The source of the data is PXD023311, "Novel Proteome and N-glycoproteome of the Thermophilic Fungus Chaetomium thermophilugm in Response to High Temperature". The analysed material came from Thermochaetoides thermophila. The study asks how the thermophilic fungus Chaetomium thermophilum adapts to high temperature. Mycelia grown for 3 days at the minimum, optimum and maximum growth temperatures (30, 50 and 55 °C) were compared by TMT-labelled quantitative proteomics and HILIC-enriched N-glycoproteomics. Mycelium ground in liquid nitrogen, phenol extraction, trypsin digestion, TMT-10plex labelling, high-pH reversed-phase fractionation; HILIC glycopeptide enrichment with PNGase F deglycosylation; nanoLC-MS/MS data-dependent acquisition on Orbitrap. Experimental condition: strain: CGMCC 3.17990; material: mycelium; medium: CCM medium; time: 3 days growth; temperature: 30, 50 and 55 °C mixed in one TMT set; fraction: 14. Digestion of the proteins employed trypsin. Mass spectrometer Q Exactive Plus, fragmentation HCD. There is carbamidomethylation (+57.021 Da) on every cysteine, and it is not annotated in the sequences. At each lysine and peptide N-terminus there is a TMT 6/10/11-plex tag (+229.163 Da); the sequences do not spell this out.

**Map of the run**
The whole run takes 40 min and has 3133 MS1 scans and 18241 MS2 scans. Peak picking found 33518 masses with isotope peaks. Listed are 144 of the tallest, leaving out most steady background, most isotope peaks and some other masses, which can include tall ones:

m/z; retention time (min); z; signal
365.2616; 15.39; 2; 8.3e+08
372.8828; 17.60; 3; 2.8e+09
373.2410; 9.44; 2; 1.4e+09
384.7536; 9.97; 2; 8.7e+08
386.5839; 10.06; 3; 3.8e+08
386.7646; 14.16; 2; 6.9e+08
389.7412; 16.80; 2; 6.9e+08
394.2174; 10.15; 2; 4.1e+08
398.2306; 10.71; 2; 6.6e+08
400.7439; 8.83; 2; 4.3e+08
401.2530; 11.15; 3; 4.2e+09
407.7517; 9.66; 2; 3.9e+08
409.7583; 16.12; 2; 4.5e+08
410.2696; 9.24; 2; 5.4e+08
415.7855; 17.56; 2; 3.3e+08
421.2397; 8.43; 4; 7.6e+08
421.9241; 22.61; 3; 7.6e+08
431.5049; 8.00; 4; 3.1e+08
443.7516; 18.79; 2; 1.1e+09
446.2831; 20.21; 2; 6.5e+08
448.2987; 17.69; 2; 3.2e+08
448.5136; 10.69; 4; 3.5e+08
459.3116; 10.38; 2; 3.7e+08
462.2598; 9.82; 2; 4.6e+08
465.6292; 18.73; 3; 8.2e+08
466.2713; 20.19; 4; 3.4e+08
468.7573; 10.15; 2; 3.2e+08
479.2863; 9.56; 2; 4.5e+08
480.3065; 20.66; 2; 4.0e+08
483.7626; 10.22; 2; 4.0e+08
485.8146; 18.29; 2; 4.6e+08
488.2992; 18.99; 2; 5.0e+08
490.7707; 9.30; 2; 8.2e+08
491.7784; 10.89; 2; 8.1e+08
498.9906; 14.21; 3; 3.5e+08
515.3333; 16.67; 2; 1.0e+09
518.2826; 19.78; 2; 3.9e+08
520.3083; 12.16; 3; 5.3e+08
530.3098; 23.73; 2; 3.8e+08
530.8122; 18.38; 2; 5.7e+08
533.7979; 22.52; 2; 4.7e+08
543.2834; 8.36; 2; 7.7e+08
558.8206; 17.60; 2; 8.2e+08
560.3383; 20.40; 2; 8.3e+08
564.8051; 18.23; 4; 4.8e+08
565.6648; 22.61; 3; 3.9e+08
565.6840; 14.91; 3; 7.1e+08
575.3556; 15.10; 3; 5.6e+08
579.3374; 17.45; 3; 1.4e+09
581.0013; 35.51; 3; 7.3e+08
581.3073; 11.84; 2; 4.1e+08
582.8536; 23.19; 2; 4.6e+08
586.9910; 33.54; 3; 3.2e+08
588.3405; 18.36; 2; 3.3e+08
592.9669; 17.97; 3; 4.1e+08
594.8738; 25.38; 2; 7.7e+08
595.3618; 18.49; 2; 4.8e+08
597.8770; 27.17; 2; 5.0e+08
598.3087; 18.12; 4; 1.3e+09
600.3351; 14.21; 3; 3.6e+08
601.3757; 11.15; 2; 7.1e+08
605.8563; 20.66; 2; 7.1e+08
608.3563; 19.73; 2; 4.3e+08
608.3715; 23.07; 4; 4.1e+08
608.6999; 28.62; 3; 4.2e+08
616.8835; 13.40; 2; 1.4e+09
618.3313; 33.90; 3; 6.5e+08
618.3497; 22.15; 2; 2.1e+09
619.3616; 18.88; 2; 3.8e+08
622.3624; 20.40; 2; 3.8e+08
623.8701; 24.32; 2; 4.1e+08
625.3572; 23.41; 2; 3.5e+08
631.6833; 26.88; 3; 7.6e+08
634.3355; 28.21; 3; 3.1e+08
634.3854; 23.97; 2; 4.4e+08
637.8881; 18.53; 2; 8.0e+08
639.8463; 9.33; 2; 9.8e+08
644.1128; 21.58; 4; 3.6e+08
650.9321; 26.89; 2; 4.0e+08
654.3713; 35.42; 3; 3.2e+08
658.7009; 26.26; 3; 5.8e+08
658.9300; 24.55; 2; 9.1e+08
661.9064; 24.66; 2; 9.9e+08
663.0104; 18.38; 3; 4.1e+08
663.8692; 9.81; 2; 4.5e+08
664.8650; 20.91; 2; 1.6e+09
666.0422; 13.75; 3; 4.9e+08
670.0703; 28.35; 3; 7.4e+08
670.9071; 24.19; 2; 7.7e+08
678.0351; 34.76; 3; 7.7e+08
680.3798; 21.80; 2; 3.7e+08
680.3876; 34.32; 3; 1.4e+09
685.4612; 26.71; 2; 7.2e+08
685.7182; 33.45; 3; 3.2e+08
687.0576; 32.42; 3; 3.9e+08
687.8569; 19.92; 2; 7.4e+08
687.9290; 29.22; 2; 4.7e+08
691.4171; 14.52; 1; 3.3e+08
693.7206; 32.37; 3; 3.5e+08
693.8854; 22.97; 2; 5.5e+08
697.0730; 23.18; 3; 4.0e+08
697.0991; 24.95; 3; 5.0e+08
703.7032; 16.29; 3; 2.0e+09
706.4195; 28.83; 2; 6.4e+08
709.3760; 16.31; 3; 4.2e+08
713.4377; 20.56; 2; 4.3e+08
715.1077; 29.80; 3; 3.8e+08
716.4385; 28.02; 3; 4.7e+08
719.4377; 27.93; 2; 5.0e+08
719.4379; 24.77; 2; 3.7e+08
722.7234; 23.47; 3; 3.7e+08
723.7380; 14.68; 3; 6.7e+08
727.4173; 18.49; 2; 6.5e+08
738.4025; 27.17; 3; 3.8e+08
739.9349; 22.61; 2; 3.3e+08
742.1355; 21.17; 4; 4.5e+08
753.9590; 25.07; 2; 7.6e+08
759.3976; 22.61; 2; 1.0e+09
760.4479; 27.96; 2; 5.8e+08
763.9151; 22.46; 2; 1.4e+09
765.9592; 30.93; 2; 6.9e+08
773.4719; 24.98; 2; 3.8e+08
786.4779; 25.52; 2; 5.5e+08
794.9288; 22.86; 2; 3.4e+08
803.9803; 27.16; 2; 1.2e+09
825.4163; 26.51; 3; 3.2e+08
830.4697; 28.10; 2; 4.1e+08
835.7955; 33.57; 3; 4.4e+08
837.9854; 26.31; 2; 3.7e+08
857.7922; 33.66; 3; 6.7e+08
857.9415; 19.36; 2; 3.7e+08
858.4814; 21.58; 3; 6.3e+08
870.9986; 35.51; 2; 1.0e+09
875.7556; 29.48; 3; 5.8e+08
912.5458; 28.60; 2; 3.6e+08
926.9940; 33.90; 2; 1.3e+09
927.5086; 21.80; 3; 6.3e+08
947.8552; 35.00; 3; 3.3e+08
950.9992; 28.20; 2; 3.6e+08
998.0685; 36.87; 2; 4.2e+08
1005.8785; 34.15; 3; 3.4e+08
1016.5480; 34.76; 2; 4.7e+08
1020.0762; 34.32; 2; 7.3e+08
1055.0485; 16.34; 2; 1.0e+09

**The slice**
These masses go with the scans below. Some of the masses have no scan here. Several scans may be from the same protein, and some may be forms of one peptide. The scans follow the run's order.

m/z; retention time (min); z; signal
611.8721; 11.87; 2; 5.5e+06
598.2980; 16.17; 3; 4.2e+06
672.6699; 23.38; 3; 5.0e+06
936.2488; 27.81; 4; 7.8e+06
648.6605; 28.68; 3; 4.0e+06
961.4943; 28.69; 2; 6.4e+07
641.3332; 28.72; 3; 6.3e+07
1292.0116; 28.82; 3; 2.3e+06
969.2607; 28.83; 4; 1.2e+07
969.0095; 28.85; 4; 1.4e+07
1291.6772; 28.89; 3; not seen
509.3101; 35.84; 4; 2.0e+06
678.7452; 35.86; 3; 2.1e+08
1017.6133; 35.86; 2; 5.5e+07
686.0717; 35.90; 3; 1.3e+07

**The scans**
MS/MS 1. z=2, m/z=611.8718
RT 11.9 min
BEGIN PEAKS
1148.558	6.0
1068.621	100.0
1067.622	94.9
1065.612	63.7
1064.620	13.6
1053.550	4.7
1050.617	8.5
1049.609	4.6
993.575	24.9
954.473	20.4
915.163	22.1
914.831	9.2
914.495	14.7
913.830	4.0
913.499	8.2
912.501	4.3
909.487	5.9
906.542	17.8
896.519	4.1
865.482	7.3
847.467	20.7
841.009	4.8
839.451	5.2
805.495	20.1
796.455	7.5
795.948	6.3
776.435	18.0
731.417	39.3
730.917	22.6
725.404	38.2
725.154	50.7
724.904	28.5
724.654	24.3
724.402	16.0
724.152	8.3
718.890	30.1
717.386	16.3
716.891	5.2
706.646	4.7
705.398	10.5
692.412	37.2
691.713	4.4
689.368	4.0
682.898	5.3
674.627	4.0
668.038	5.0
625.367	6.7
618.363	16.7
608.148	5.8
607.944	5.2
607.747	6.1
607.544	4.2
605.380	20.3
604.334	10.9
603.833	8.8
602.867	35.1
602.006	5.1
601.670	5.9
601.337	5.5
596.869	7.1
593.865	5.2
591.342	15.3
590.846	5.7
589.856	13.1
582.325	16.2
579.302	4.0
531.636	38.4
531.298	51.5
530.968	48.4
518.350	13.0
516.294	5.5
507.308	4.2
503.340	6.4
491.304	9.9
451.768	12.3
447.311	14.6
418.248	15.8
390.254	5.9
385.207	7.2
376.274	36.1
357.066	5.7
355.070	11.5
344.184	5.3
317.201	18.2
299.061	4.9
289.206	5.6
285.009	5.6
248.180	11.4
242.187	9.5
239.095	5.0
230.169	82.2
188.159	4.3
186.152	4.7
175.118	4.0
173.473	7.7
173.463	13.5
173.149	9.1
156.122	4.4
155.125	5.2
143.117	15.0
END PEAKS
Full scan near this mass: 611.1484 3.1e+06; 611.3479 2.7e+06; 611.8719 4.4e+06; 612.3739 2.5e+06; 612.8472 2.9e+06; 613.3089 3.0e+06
Peptide matches: {"STLSSAAK": "99%"}
From: C2H2-type domain-containing protein (CTHT_0054450, G0SBQ9, Chaetomium thermophilum)
Fragment matches: y1 (376.274), y2 (447.311), y3 (518.350), y4 (605.380), y5 (692.412), y6 (805.495), y7 (906.542), b1 (317.201), b2 (418.248), b4 (618.363), b5 (705.398), b6 (776.435), b7 (847.467), a1 (289.206), a2 (390.254), a3 (503.340), p-H2O(2+) (602.867), intact tag (230.169)

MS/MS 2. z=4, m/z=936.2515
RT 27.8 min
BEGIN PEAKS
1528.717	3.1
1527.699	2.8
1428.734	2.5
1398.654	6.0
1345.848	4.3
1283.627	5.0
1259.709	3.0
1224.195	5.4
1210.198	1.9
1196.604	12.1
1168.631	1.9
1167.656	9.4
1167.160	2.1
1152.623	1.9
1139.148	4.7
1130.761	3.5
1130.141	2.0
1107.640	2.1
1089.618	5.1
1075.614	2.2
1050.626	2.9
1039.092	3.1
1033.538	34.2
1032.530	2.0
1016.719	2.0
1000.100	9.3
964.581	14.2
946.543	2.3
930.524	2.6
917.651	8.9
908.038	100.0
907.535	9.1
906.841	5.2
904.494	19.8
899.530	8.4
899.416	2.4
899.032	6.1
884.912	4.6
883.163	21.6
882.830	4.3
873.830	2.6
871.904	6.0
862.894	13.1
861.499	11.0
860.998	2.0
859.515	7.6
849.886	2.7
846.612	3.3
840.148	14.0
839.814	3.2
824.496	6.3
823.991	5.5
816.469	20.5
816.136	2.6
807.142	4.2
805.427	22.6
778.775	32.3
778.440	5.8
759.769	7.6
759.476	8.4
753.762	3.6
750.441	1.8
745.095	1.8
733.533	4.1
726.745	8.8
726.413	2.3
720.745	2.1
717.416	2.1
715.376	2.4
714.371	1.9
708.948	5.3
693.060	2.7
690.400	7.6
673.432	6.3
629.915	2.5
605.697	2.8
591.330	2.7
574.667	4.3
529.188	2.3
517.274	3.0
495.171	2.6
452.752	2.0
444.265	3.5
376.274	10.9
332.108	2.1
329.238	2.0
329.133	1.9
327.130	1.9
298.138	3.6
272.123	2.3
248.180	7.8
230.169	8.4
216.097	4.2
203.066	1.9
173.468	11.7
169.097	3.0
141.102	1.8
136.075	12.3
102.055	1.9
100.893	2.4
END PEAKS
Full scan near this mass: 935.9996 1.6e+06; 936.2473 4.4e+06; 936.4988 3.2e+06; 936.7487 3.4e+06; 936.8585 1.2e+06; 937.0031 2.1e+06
Peptide matches: {"VDFVDVEYSDENTALPAETASQNVALKK at M+1": "99%"}
From: glutamine--fructose-6-phosphate transaminase (isomerizing) (CTHT_0003740, G0RZP9, Chaetomium thermophilum)
Fragment matches: y1 (376.274), y2 (733.533), y3 (846.612), y4 (917.651), y5 (1016.719), y6 (1130.761), y7(2+) (629.915), y8 (1345.848), y8(2+) (673.432), y9(2+) (708.948), y10(2+) (759.476), y11(2+) (823.991), y12(2+) (859.515), y13(2+) (908.038), y13(3+) (605.697), y14(2+) (964.581), y15(2+) (1000.100), y16(2+) (1050.626), y17(2+) (1107.640), b1 (329.238), b2 (444.265), b3 (591.330), b4 (690.400), b5 (805.427), b6 (904.494), b7 (1033.538), b8 (1196.604), b9 (1283.627), b10 (1398.654), b11 (1527.699), y13-H2O(2+) (899.032), y13-NH3(2+) (899.530), internal-PA-CO (141.102), internal-PA (169.097), internal-SD (203.066), internal-NT (216.097), internal-PAE (298.138), internal-SDE (332.108), internal-EYSD (495.171), E immonium (102.055), Y immonium (136.075), intact tag (230.169), y11(2+) 13C (824.496)

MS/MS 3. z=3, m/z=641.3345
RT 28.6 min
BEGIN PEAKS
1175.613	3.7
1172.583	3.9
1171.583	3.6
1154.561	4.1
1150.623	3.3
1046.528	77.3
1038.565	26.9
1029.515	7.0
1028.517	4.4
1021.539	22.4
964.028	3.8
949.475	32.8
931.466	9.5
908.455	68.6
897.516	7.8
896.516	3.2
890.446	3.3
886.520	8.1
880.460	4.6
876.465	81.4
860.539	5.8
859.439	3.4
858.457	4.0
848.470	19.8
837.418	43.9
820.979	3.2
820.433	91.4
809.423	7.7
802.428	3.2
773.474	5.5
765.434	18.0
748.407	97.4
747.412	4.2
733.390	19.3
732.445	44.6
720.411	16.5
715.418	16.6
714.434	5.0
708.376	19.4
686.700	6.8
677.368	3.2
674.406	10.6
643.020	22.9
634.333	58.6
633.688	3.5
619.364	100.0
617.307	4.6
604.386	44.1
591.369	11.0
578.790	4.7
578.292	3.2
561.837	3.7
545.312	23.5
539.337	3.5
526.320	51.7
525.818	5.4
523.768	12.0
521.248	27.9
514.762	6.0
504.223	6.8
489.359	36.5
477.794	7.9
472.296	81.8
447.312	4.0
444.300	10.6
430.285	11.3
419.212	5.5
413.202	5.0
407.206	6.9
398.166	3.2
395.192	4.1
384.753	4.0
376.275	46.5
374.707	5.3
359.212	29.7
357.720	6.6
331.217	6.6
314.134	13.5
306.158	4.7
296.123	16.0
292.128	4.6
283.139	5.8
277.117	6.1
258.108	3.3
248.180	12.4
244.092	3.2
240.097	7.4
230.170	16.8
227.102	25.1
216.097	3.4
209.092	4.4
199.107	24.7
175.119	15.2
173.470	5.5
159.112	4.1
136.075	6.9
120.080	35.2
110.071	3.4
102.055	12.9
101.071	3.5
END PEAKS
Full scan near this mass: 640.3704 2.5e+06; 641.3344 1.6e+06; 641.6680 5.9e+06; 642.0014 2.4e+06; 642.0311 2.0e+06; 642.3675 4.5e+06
Peptide matches: {"EIFEQPESVINTMR": "99%"}
From: glutamine--fructose-6-phosphate transaminase (isomerizing) (CTHT_0003740, G0RZP9, Chaetomium thermophilum)
Fragment matches: y1 (175.119), y2 (306.158), y3 (407.206), y4 (521.248), y5 (634.333), y7 (820.433), y8 (949.475), y9 (1046.528), y9(2+) (523.768), b1 (359.212), b2 (472.296), b3 (619.364), b4 (748.407), b5 (876.465), y4-NH3 (504.223), y5-NH3 (617.307), y7-H2O (802.428), y8-H2O (931.466), y9-H2O (1028.517), y9-H2O(2+) (514.762), y10-H2O(2+) (578.790), b5-H2O (858.457), b5-NH3 (859.439), b8-H2O (1171.583), a1 (331.217), a2 (444.300), a3 (591.369), a4 (720.411), a5 (848.470), internal-PE-CO (199.107), internal-PE-H2O (209.092), internal-NT (216.097), internal-PE (227.102), internal-EQ-H2O (240.097), internal-EQ (258.108), internal-FE (277.117), internal-PES-H2O (296.123), internal-PES (314.134), internal-PESV (413.202), Q immonium (101.071), E immonium (102.055), F immonium (120.080), intact tag (230.170), b8-H2O 13C (1172.583)

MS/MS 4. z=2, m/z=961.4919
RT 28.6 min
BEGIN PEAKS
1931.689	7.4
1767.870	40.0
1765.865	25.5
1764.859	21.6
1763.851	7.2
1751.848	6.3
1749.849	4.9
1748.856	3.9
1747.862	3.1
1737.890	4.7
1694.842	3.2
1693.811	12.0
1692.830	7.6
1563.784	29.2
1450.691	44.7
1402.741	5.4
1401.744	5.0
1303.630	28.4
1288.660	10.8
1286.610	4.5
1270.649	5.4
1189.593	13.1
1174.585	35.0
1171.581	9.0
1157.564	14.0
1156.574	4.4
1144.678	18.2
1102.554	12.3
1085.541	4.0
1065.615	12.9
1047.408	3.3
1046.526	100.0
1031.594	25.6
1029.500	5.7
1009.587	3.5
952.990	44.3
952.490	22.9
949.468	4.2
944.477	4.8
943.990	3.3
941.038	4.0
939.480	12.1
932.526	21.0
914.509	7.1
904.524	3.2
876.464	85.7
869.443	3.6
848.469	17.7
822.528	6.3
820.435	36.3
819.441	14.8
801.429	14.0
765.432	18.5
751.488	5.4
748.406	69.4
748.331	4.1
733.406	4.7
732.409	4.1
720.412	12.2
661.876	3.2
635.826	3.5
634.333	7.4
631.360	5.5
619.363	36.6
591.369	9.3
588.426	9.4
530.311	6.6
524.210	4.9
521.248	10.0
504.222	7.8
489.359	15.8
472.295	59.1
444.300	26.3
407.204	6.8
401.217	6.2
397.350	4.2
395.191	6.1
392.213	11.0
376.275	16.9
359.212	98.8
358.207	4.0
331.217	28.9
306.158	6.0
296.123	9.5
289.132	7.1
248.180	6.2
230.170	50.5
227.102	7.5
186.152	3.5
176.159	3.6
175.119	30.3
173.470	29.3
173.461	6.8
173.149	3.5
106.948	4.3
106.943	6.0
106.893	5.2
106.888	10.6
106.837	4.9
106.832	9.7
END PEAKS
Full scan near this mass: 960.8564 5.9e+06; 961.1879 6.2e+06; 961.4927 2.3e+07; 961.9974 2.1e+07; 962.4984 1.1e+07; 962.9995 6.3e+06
Same neutral mass as scan 3, in a different charge state and at about the same time. The peaks in common include scan 3's y1, y2, y3, y4, y5, y7, y8 and y9.
Peptide matches: {"EIFEQPESVINTMR": "99%"}
From: glutamine--fructose-6-phosphate transaminase (isomerizing) (CTHT_0003740, G0RZP9, Chaetomium thermophilum)
Fragment matches: y1 (175.119), y2 (306.158), y3 (407.204), y4 (521.248), y5 (634.333), y6 (733.406), y7 (820.435), y8 (949.468), y9 (1046.526), y10 (1174.585), y11 (1303.630), y12 (1450.691), y13 (1563.784), b1 (359.212), b2 (472.295), b3 (619.363), b4 (748.406), b5 (876.464), b7 (1102.554), b8 (1189.593), b9 (1288.660), b10 (1401.744), b13 (1747.862), y2-NH3 (289.132), y4-NH3 (504.222), y9-NH3 (1029.500), y10-H2O (1156.574), y10-NH3 (1157.564), y11-NH3 (1286.610), b7-NH3 (1085.541), b8-H2O (1171.581), b9-H2O (1270.649), a1 (331.217), a2 (444.300), a3 (591.369), a4 (720.412), a5 (848.469), p-H2O(2+) (952.490), p-NH3(2+) (952.990), internal-PE (227.102), intact tag (230.170), b10 13C (1402.741), b13 13C (1748.856), b13 13C2 (1749.849)

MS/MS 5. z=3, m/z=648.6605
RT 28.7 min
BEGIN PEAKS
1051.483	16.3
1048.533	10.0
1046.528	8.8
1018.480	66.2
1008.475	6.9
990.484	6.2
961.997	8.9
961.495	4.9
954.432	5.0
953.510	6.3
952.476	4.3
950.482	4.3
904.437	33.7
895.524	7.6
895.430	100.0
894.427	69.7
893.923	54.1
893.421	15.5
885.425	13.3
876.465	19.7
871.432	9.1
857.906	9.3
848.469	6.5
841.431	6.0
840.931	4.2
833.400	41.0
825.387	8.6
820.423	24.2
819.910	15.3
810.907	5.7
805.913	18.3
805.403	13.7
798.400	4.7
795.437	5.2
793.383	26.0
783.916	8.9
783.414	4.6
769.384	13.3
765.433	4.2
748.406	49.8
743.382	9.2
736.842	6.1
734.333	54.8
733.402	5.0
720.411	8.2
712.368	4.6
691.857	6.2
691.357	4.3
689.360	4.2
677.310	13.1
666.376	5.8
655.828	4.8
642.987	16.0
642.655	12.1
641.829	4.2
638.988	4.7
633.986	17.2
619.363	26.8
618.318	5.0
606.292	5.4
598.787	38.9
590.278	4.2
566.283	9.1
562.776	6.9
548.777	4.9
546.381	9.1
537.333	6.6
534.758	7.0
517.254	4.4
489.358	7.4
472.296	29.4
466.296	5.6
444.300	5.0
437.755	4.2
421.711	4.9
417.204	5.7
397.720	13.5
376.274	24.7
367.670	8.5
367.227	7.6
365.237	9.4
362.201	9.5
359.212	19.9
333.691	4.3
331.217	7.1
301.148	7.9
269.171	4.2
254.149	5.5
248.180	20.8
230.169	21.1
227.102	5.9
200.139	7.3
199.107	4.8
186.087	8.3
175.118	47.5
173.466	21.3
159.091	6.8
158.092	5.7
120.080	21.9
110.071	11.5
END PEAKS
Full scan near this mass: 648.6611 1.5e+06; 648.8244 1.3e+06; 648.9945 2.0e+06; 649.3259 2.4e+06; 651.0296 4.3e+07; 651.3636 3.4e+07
Compared with scan 3, the neutral mass is about 21.98 Da heavier. The peaks in common include that scan's b1, b2, b3, b4, b5 and y1. Moved by the same mass, divided by the ion's charge: that scan's y9(2+) to 534.758.
Peptide matches: {"EIFEQPESVINTMR with a sodium ion in place of a proton (+21.982 Da) (unlocalised)": "90%"}
From: glutamine--fructose-6-phosphate transaminase (isomerizing) (CTHT_0003740, G0RZP9, Chaetomium thermophilum)
Fragment matches: y1 (175.118), y6 (733.402), y9(2+) (534.758), y10(2+) (598.787), y12(2+) (736.842), y13(2+) (793.383), b1 (359.212), b2 (472.296), b3 (619.363), b4 (748.406), b5 (876.465), y1-NH3 (158.092), y8-NH3 (954.432), y9-NH3 (1051.483), y10-NH3(2+) (590.278), a1 (331.217), a2 (444.300), a4 (720.411), a5 (848.469), p-H2O(3+) (642.655), p-NH3(3+) (642.987), F immonium (120.080), intact tag (230.169)

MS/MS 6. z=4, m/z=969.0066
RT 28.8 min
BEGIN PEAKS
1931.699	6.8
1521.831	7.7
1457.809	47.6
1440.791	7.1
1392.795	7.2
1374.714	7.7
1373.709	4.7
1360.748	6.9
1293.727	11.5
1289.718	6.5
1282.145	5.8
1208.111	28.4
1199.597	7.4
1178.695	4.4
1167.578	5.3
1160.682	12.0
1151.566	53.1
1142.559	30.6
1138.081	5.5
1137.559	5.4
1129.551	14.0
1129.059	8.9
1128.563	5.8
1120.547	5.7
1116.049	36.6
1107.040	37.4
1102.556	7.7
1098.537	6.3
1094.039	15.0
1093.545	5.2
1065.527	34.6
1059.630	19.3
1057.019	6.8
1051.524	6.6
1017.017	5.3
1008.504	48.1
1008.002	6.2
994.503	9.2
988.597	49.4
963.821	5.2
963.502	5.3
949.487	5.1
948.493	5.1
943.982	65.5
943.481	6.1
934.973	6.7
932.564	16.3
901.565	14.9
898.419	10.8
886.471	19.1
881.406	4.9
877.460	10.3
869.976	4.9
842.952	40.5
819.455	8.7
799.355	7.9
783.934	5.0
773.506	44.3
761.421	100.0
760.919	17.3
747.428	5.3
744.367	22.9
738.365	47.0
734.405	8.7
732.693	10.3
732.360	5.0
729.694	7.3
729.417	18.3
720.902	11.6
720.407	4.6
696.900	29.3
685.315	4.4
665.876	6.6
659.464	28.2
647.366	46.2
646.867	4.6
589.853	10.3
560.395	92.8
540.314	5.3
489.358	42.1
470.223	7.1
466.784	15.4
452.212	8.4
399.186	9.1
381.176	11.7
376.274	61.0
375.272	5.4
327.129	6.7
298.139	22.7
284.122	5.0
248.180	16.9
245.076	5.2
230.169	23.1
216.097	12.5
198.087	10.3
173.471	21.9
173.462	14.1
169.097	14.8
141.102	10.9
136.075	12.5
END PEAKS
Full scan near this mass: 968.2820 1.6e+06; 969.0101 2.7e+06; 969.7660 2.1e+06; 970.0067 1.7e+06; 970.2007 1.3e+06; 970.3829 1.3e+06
Peptide matches: {"MKVDFVDVEYSDENTALPAETASQNVALK at M+1": "99%"}
From: glutamine--fructose-6-phosphate transaminase (isomerizing) (CTHT_0003740, G0RZP9, Chaetomium thermophilum)
Fragment matches: y1 (376.274), y2 (489.358), y3 (560.395), y4 (659.464), y5 (773.506), y6 (901.565), y7 (988.597), y8 (1059.630), y9 (1160.682), y10 (1289.718), y11 (1360.748), y12 (1457.809), y12(2+) (729.417), b4 (932.564), b4(2+) (466.784), b5(2+) (540.314), b6 (1178.695), b6(2+) (589.853), b7 (1293.727), b7(2+) (647.366), b8 (1392.795), b8(2+) (696.900), b9 (1521.831), b9(2+) (761.421), b10(2+) (842.952), b11(2+) (886.471), b12(2+) (943.982), b13(2+) (1008.504), b14(2+) (1065.527), b15(2+) (1116.049), b16(2+) (1151.566), b17(2+) (1208.111), y12-NH3 (1440.791), y12-H2O(2+) (720.407), y12-NH3(2+) (720.902), y20-NH3(2+) (1167.578), b11-H2O(2+) (877.460), b12-H2O(2+) (934.973), b14-NH3(2+) (1057.019), b15-H2O(2+) (1107.040), b16-H2O(2+) (1142.559), b17-NH3(2+) (1199.597), internal-PA-CO (141.102), internal-PA (169.097), internal-NT-H2O (198.087), internal-NT (216.097), internal-DE (245.076), internal-PAE (298.139), internal-PAET (399.186), internal-PAETA (470.223), Y immonium (136.075), intact tag (230.169)

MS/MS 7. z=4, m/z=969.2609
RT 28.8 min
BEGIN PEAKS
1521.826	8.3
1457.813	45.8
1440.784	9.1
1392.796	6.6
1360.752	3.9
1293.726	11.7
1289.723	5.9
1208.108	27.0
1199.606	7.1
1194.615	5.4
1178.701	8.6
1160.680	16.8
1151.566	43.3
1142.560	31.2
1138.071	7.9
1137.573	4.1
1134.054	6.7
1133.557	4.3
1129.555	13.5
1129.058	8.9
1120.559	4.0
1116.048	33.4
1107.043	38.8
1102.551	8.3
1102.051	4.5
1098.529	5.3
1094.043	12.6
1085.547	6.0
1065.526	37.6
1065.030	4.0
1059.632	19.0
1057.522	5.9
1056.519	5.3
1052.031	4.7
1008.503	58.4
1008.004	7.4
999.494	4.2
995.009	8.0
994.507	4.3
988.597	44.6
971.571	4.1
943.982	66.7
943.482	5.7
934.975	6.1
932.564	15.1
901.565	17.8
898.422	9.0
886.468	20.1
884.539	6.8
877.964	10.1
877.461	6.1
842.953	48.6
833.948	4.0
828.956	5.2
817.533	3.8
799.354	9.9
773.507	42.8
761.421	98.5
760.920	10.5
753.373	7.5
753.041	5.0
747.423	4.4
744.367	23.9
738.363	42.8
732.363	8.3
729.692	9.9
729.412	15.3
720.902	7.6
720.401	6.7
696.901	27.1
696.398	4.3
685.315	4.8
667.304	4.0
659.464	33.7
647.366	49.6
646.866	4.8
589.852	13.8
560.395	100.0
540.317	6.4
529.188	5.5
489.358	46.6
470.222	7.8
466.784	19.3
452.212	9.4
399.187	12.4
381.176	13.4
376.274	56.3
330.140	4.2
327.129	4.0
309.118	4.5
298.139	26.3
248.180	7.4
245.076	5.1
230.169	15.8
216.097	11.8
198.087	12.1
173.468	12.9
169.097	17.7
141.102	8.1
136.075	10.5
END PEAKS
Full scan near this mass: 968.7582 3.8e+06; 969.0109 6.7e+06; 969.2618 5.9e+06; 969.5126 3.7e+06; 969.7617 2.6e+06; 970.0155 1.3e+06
Peptide matches: {"MKVDFVDVEYSDENTALPAETASQNVALK at M+2": "99%"}
From: glutamine--fructose-6-phosphate transaminase (isomerizing) (CTHT_0003740, G0RZP9, Chaetomium thermophilum)
Fragment matches: y1 (376.274), y2 (489.358), y3 (560.395), y4 (659.464), y5 (773.507), y6 (901.565), y7 (988.597), y8 (1059.632), y9 (1160.680), y10 (1289.723), y11 (1360.752), y12 (1457.813), y12(2+) (729.412), b3 (817.533), b4 (932.564), b4(2+) (466.784), b5(2+) (540.317), b6 (1178.701), b6(2+) (589.852), b7 (1293.726), b7(2+) (647.366), b8 (1392.796), b8(2+) (696.901), b9 (1521.826), b9(2+) (761.421), b10(2+) (842.953), b11(2+) (886.468), b12(2+) (943.982), b13(2+) (1008.503), b14(2+) (1065.526), b15(2+) (1116.048), b16(2+) (1151.566), b17(2+) (1208.108), y6-NH3 (884.539), y7-NH3 (971.571), y12-NH3 (1440.784), y12-H2O(2+) (720.401), y12-NH3(2+) (720.902), b10-H2O(2+) (833.948), b11-H2O(2+) (877.461), b12-H2O(2+) (934.975), b13-H2O(2+) (999.494), b14-H2O(2+) (1056.519), b15-H2O(2+) (1107.043), b16-H2O(2+) (1142.560), b17-NH3(2+) (1199.606), internal-PA-CO (141.102), internal-PA (169.097), internal-NT-H2O (198.087), internal-NT (216.097), internal-DE (245.076), internal-PAE (298.139), internal-SQN (330.140), internal-PAET (399.187), internal-PAETA (470.222), Y immonium (136.075), intact tag (230.169), b11-H2O(2+) 13C (877.964)

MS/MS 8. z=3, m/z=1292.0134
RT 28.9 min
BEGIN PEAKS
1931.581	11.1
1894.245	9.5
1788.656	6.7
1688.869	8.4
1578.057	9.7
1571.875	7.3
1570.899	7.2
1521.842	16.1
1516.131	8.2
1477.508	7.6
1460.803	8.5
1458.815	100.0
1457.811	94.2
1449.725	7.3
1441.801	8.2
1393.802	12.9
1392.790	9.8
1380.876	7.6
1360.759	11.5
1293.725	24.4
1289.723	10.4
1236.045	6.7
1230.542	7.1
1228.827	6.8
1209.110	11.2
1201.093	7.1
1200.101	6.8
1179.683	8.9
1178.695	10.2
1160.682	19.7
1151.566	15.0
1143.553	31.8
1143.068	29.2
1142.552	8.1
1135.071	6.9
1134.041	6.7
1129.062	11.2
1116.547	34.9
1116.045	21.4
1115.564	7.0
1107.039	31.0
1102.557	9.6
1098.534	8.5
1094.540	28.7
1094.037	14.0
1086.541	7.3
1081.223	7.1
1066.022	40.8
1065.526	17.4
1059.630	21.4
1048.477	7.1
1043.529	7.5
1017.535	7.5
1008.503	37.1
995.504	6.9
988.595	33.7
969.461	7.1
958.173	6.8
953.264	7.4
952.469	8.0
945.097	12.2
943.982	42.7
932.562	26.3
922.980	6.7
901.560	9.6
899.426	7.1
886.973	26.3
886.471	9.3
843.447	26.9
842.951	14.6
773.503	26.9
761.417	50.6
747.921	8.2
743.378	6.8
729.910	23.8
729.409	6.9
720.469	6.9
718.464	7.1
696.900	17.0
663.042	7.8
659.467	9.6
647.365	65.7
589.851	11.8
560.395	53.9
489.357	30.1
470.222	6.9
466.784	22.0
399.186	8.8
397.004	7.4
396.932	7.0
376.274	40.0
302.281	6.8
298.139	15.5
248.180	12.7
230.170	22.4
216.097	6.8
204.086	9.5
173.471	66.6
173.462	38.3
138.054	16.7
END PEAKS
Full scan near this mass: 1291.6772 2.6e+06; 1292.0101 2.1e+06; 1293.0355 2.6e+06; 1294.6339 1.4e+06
Peptide matches: {"MKVDFVDVEYSDENTALPAETASQNVALK at M+2": "99%"}
From: glutamine--fructose-6-phosphate transaminase (isomerizing) (CTHT_0003740, G0RZP9, Chaetomium thermophilum)
Fragment matches: y1 (376.274), y2 (489.357), y3 (560.395), y4 (659.467), y5 (773.503), y6 (901.560), y7 (988.595), y8 (1059.630), y9 (1160.682), y10 (1289.723), y11 (1360.759), y12 (1457.811), y12(2+) (729.409), y13 (1570.899), b2 (718.464), b4 (932.562), b4(2+) (466.784), b6 (1178.695), b6(2+) (589.851), b7 (1293.725), b7(2+) (647.365), b8 (1392.790), b8(2+) (696.900), b9 (1521.842), b9(2+) (761.417), b10(2+) (842.951), b11(2+) (886.471), b12(2+) (943.982), b13(2+) (1008.503), b14(2+) (1065.526), b15(2+) (1116.045), b16(2+) (1151.566), b15-H2O(2+) (1107.039), b16-H2O(2+) (1142.552), internal-NT (216.097), internal-PAE (298.139), internal-PAET (399.186), internal-PAETA (470.222), intact tag (230.170), y12(2+) 13C (729.910), b10(2+) 13C (843.447), b11(2+) 13C (886.973), b14(2+) 13C (1066.022), b15(2+) 13C (1116.547), b8 13C (1393.802), y12 13C (1458.815)

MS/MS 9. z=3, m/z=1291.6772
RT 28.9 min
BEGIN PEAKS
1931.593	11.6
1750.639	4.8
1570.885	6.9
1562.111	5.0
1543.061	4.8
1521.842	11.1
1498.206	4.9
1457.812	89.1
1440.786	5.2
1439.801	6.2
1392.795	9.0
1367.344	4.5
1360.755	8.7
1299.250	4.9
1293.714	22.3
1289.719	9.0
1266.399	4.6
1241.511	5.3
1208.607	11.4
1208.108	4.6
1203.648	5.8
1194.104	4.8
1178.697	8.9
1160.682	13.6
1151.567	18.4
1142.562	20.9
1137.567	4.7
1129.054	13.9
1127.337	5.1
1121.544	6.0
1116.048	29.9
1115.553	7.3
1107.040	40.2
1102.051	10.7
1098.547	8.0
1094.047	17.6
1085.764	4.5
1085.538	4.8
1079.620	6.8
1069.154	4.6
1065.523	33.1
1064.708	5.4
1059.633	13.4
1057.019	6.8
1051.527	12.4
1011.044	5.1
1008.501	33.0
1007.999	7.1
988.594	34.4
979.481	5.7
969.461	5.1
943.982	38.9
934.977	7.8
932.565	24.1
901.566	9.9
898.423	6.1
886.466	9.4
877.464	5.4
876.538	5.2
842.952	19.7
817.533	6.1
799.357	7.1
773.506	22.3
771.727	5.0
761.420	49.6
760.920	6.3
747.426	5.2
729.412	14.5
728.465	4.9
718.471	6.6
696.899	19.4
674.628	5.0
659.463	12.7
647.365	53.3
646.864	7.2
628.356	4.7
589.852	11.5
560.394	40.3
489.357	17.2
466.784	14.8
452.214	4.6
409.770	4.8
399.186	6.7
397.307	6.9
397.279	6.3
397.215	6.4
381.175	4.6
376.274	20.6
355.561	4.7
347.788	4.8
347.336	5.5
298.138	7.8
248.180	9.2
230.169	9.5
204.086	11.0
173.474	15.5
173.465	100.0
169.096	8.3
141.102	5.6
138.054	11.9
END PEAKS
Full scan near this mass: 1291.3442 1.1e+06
Peptide matches: {"MKVDFVDVEYSDENTALPAETASQNVALK at M+1": "99%"}
From: glutamine--fructose-6-phosphate transaminase (isomerizing) (CTHT_0003740, G0RZP9, Chaetomium thermophilum)
Fragment matches: y1 (376.274), y2 (489.357), y3 (560.394), y4 (659.463), y5 (773.506), y6 (901.566), y7 (988.594), y8 (1059.633), y9 (1160.682), y10 (1289.719), y11 (1360.755), y12 (1457.812), y12(2+) (729.412), y13 (1570.885), b2 (718.471), b3 (817.533), b4 (932.565), b4(2+) (466.784), b5 (1079.620), b6 (1178.697), b6(2+) (589.852), b7 (1293.714), b7(2+) (647.365), b8 (1392.795), b8(2+) (696.899), b9 (1521.842), b9(2+) (761.420), b10(2+) (842.952), b11(2+) (886.466), b12(2+) (943.982), b13(2+) (1008.501), b14(2+) (1065.523), b15(2+) (1116.048), b16(2+) (1151.567), b17(2+) (1208.108), y12-H2O (1439.801), y12-NH3 (1440.786), b11-H2O(2+) (877.464), b12-H2O(2+) (934.977), b14-NH3(2+) (1057.019), b15-H2O(2+) (1107.040), b16-H2O(2+) (1142.562), internal-PA-CO (141.102), internal-PA (169.096), internal-PAE (298.138), internal-PAET (399.186), intact tag (230.169), b17(2+) 13C (1208.607)

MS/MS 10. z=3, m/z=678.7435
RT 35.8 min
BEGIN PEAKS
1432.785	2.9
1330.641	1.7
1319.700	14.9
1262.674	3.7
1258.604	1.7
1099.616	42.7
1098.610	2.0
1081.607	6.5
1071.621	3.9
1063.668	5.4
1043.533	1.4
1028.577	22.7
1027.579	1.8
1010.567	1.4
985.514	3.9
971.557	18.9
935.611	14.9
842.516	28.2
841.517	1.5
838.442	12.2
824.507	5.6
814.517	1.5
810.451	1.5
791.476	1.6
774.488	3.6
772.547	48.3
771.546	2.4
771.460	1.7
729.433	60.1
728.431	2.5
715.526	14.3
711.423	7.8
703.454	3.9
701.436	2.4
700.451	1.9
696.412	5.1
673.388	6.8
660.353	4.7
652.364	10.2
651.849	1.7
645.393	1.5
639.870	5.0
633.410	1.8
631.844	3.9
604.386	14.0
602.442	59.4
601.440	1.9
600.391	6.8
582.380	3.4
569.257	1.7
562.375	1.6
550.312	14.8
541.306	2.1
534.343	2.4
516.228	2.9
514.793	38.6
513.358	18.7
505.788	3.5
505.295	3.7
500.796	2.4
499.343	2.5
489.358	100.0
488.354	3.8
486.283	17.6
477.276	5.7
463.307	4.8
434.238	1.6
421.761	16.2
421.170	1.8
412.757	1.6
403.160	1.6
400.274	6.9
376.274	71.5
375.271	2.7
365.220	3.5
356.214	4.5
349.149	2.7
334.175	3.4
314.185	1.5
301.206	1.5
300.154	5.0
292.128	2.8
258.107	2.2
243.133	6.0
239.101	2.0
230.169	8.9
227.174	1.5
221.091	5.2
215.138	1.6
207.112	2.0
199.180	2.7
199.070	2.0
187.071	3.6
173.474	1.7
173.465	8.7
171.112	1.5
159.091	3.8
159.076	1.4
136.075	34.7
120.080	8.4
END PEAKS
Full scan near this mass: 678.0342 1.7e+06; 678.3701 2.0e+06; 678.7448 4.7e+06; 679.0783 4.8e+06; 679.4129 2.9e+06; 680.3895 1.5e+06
Peptide matches: {"AVISELEGAYGLLIK": "99%"}
From: glutamine--fructose-6-phosphate transaminase (isomerizing) (CTHT_0003740, G0RZP9, Chaetomium thermophilum)
Fragment matches: y1 (376.274), y2 (489.358), y3 (602.442), y4 (715.526), y5 (772.547), y6 (935.611), y8 (1063.668), b1 (301.206), b2 (400.274), b3 (513.358), b4 (600.391), b5 (729.433), b6 (842.516), b7 (971.557), b8 (1028.577), b9 (1099.616), b10 (1262.674), b11 (1319.700), b12 (1432.785), b4-H2O (582.380), b5-H2O (711.423), b6-H2O (824.507), b8-H2O (1010.567), b9-H2O (1081.607), a5 (701.436), a6 (814.517), a9 (1071.621), internal-EG-CO (159.076), internal-GL (171.112), internal-EG (187.071), internal-LL-CO (199.180), internal-EL-CO (215.138), internal-YG (221.091), internal-LL (227.174), internal-EL (243.133), internal-EGA (258.107), internal-GAY (292.128), internal-LEG (300.154), internal-YGL (334.175), internal-GAYG (349.149), internal-EGAY (421.170), Y immonium (136.075), intact tag (230.169)
Likely also present: QFFWFGTDAVDLK, charge 3, m/z 678.03; its peaks: b2 (505.295), y3 (604.386), b3 (652.364), y4 (703.454), y5 (774.488), b4 (838.442), b5 (985.514), b8 (1258.604)

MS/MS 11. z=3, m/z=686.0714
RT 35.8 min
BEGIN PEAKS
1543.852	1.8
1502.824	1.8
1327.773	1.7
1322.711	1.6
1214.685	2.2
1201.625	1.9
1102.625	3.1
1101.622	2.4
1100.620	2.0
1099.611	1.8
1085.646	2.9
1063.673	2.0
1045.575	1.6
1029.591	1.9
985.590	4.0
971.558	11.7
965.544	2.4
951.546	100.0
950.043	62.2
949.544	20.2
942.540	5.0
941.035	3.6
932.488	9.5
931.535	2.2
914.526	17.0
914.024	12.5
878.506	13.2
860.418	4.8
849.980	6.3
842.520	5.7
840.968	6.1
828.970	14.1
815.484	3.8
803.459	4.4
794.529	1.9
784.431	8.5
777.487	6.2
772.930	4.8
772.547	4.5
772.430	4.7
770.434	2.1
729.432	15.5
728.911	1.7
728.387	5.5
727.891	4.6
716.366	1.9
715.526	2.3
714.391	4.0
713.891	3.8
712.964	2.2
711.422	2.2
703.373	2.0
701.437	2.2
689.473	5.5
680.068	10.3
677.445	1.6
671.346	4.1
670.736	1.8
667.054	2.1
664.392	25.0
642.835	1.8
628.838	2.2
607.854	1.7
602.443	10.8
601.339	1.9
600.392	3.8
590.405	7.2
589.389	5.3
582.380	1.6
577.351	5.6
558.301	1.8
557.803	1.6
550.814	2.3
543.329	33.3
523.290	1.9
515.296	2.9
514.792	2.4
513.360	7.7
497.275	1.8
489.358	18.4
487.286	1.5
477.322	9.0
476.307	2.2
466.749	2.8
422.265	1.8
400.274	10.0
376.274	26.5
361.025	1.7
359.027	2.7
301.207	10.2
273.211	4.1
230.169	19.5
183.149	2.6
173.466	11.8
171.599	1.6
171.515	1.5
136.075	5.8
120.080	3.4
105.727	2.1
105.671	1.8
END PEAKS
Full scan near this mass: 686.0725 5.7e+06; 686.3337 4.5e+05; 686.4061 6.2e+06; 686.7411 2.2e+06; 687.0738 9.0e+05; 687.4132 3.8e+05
Peptide matches: not identified

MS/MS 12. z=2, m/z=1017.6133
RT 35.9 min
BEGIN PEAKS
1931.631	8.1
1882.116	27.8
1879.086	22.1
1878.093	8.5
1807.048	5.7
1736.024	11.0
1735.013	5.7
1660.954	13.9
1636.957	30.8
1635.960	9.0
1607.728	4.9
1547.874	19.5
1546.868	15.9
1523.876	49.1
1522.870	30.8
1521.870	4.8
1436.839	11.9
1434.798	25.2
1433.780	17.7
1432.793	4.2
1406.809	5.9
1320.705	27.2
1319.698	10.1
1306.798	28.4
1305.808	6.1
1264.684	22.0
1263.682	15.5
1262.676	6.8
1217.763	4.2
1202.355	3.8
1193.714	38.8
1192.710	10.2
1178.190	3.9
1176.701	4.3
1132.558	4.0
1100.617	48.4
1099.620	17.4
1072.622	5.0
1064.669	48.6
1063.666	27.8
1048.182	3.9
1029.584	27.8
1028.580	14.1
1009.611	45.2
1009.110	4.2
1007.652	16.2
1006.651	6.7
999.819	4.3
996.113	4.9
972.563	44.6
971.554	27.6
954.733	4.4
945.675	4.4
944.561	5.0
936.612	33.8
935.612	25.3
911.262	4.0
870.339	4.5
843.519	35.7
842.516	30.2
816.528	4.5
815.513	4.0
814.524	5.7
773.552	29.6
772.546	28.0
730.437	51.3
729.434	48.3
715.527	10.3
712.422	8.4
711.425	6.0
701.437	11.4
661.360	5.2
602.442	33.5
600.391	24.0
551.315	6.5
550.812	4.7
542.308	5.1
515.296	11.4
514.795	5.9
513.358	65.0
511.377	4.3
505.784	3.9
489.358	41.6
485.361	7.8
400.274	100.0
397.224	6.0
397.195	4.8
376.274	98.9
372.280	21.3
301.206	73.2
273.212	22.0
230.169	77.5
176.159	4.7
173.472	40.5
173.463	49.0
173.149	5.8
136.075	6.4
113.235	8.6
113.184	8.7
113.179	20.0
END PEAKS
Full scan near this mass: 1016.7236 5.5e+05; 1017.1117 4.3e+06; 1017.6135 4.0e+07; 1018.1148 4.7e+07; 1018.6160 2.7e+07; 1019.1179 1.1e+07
Same neutral mass as scan 10, at another charge and at about the same time. Recurring here: that scan's b12, y1, y2, y3, y4, y5, y6 and y8.
Peptide matches: {"AVISELEGAYGLLIK": "99%"}
From: glutamine--fructose-6-phosphate transaminase (isomerizing) (CTHT_0003740, G0RZP9, Chaetomium thermophilum)
Fragment matches: y1 (376.274), y2 (489.358), y3 (602.442), y4 (715.527), y5 (772.546), y6 (935.612), y7 (1006.651), y8 (1063.666), y9 (1192.710), y10 (1305.808), y12 (1521.870), b1 (301.206), b2 (400.274), b3 (513.358), b4 (600.391), b5 (729.434), b6 (842.516), b7 (971.554), b8 (1028.580), b9 (1099.620), b10 (1262.676), b11 (1319.698), b12 (1432.793), b5-H2O (711.425), a1 (273.212), a2 (372.280), a3 (485.361), a5 (701.437), a6 (814.524), p-NH3(2+) (1009.110), Y immonium (136.075), intact tag (230.169)

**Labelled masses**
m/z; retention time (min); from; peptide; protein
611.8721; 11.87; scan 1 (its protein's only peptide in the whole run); STLSSAAK; C2H2-type domain-containing protein (G0SBQ9) (rests on one peptide)
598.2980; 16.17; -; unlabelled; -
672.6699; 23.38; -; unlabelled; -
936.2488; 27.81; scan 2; VDFVDVEYSDENTALPAETASQNVALKK at M+1; glutamine--fructose-6-phosphate transaminase (isomerizing) (G0RZP9)
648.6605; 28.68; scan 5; EIFEQPESVINTMR and a sodium ion in place of a proton (+21.982 Da), position not fixed by the fragments; glutamine--fructose-6-phosphate transaminase (isomerizing) (G0RZP9)
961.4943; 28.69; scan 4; EIFEQPESVINTMR; glutamine--fructose-6-phosphate transaminase (isomerizing) (G0RZP9)
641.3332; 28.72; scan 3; EIFEQPESVINTMR; glutamine--fructose-6-phosphate transaminase (isomerizing) (G0RZP9)
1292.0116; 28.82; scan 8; MKVDFVDVEYSDENTALPAETASQNVALK at M+2; glutamine--fructose-6-phosphate transaminase (isomerizing) (G0RZP9)
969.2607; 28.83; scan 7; MKVDFVDVEYSDENTALPAETASQNVALK at M+2; glutamine--fructose-6-phosphate transaminase (isomerizing) (G0RZP9)
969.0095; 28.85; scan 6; MKVDFVDVEYSDENTALPAETASQNVALK at M+1; glutamine--fructose-6-phosphate transaminase (isomerizing) (G0RZP9)
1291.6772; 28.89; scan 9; MKVDFVDVEYSDENTALPAETASQNVALK at M+1; glutamine--fructose-6-phosphate transaminase (isomerizing) (G0RZP9)
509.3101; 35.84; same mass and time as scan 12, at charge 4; AVISELEGAYGLLIK; glutamine--fructose-6-phosphate transaminase (isomerizing) (G0RZP9)
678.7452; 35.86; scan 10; AVISELEGAYGLLIK; glutamine--fructose-6-phosphate transaminase (isomerizing) (G0RZP9)
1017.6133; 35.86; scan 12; AVISELEGAYGLLIK; glutamine--fructose-6-phosphate transaminase (isomerizing) (G0RZP9)
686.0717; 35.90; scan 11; unlabelled; -

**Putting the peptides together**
- Scans 2, 3, 4, 5, 6, 7, 8, 9, 10 and 12: 4 peptides of glutamine--fructose-6-phosphate transaminase (isomerizing) (CTHT_0003740, G0RZP9, Chaetomium thermophilum). These scans cover residues 215-229, 256-285 and 398-411 of its 752 residues.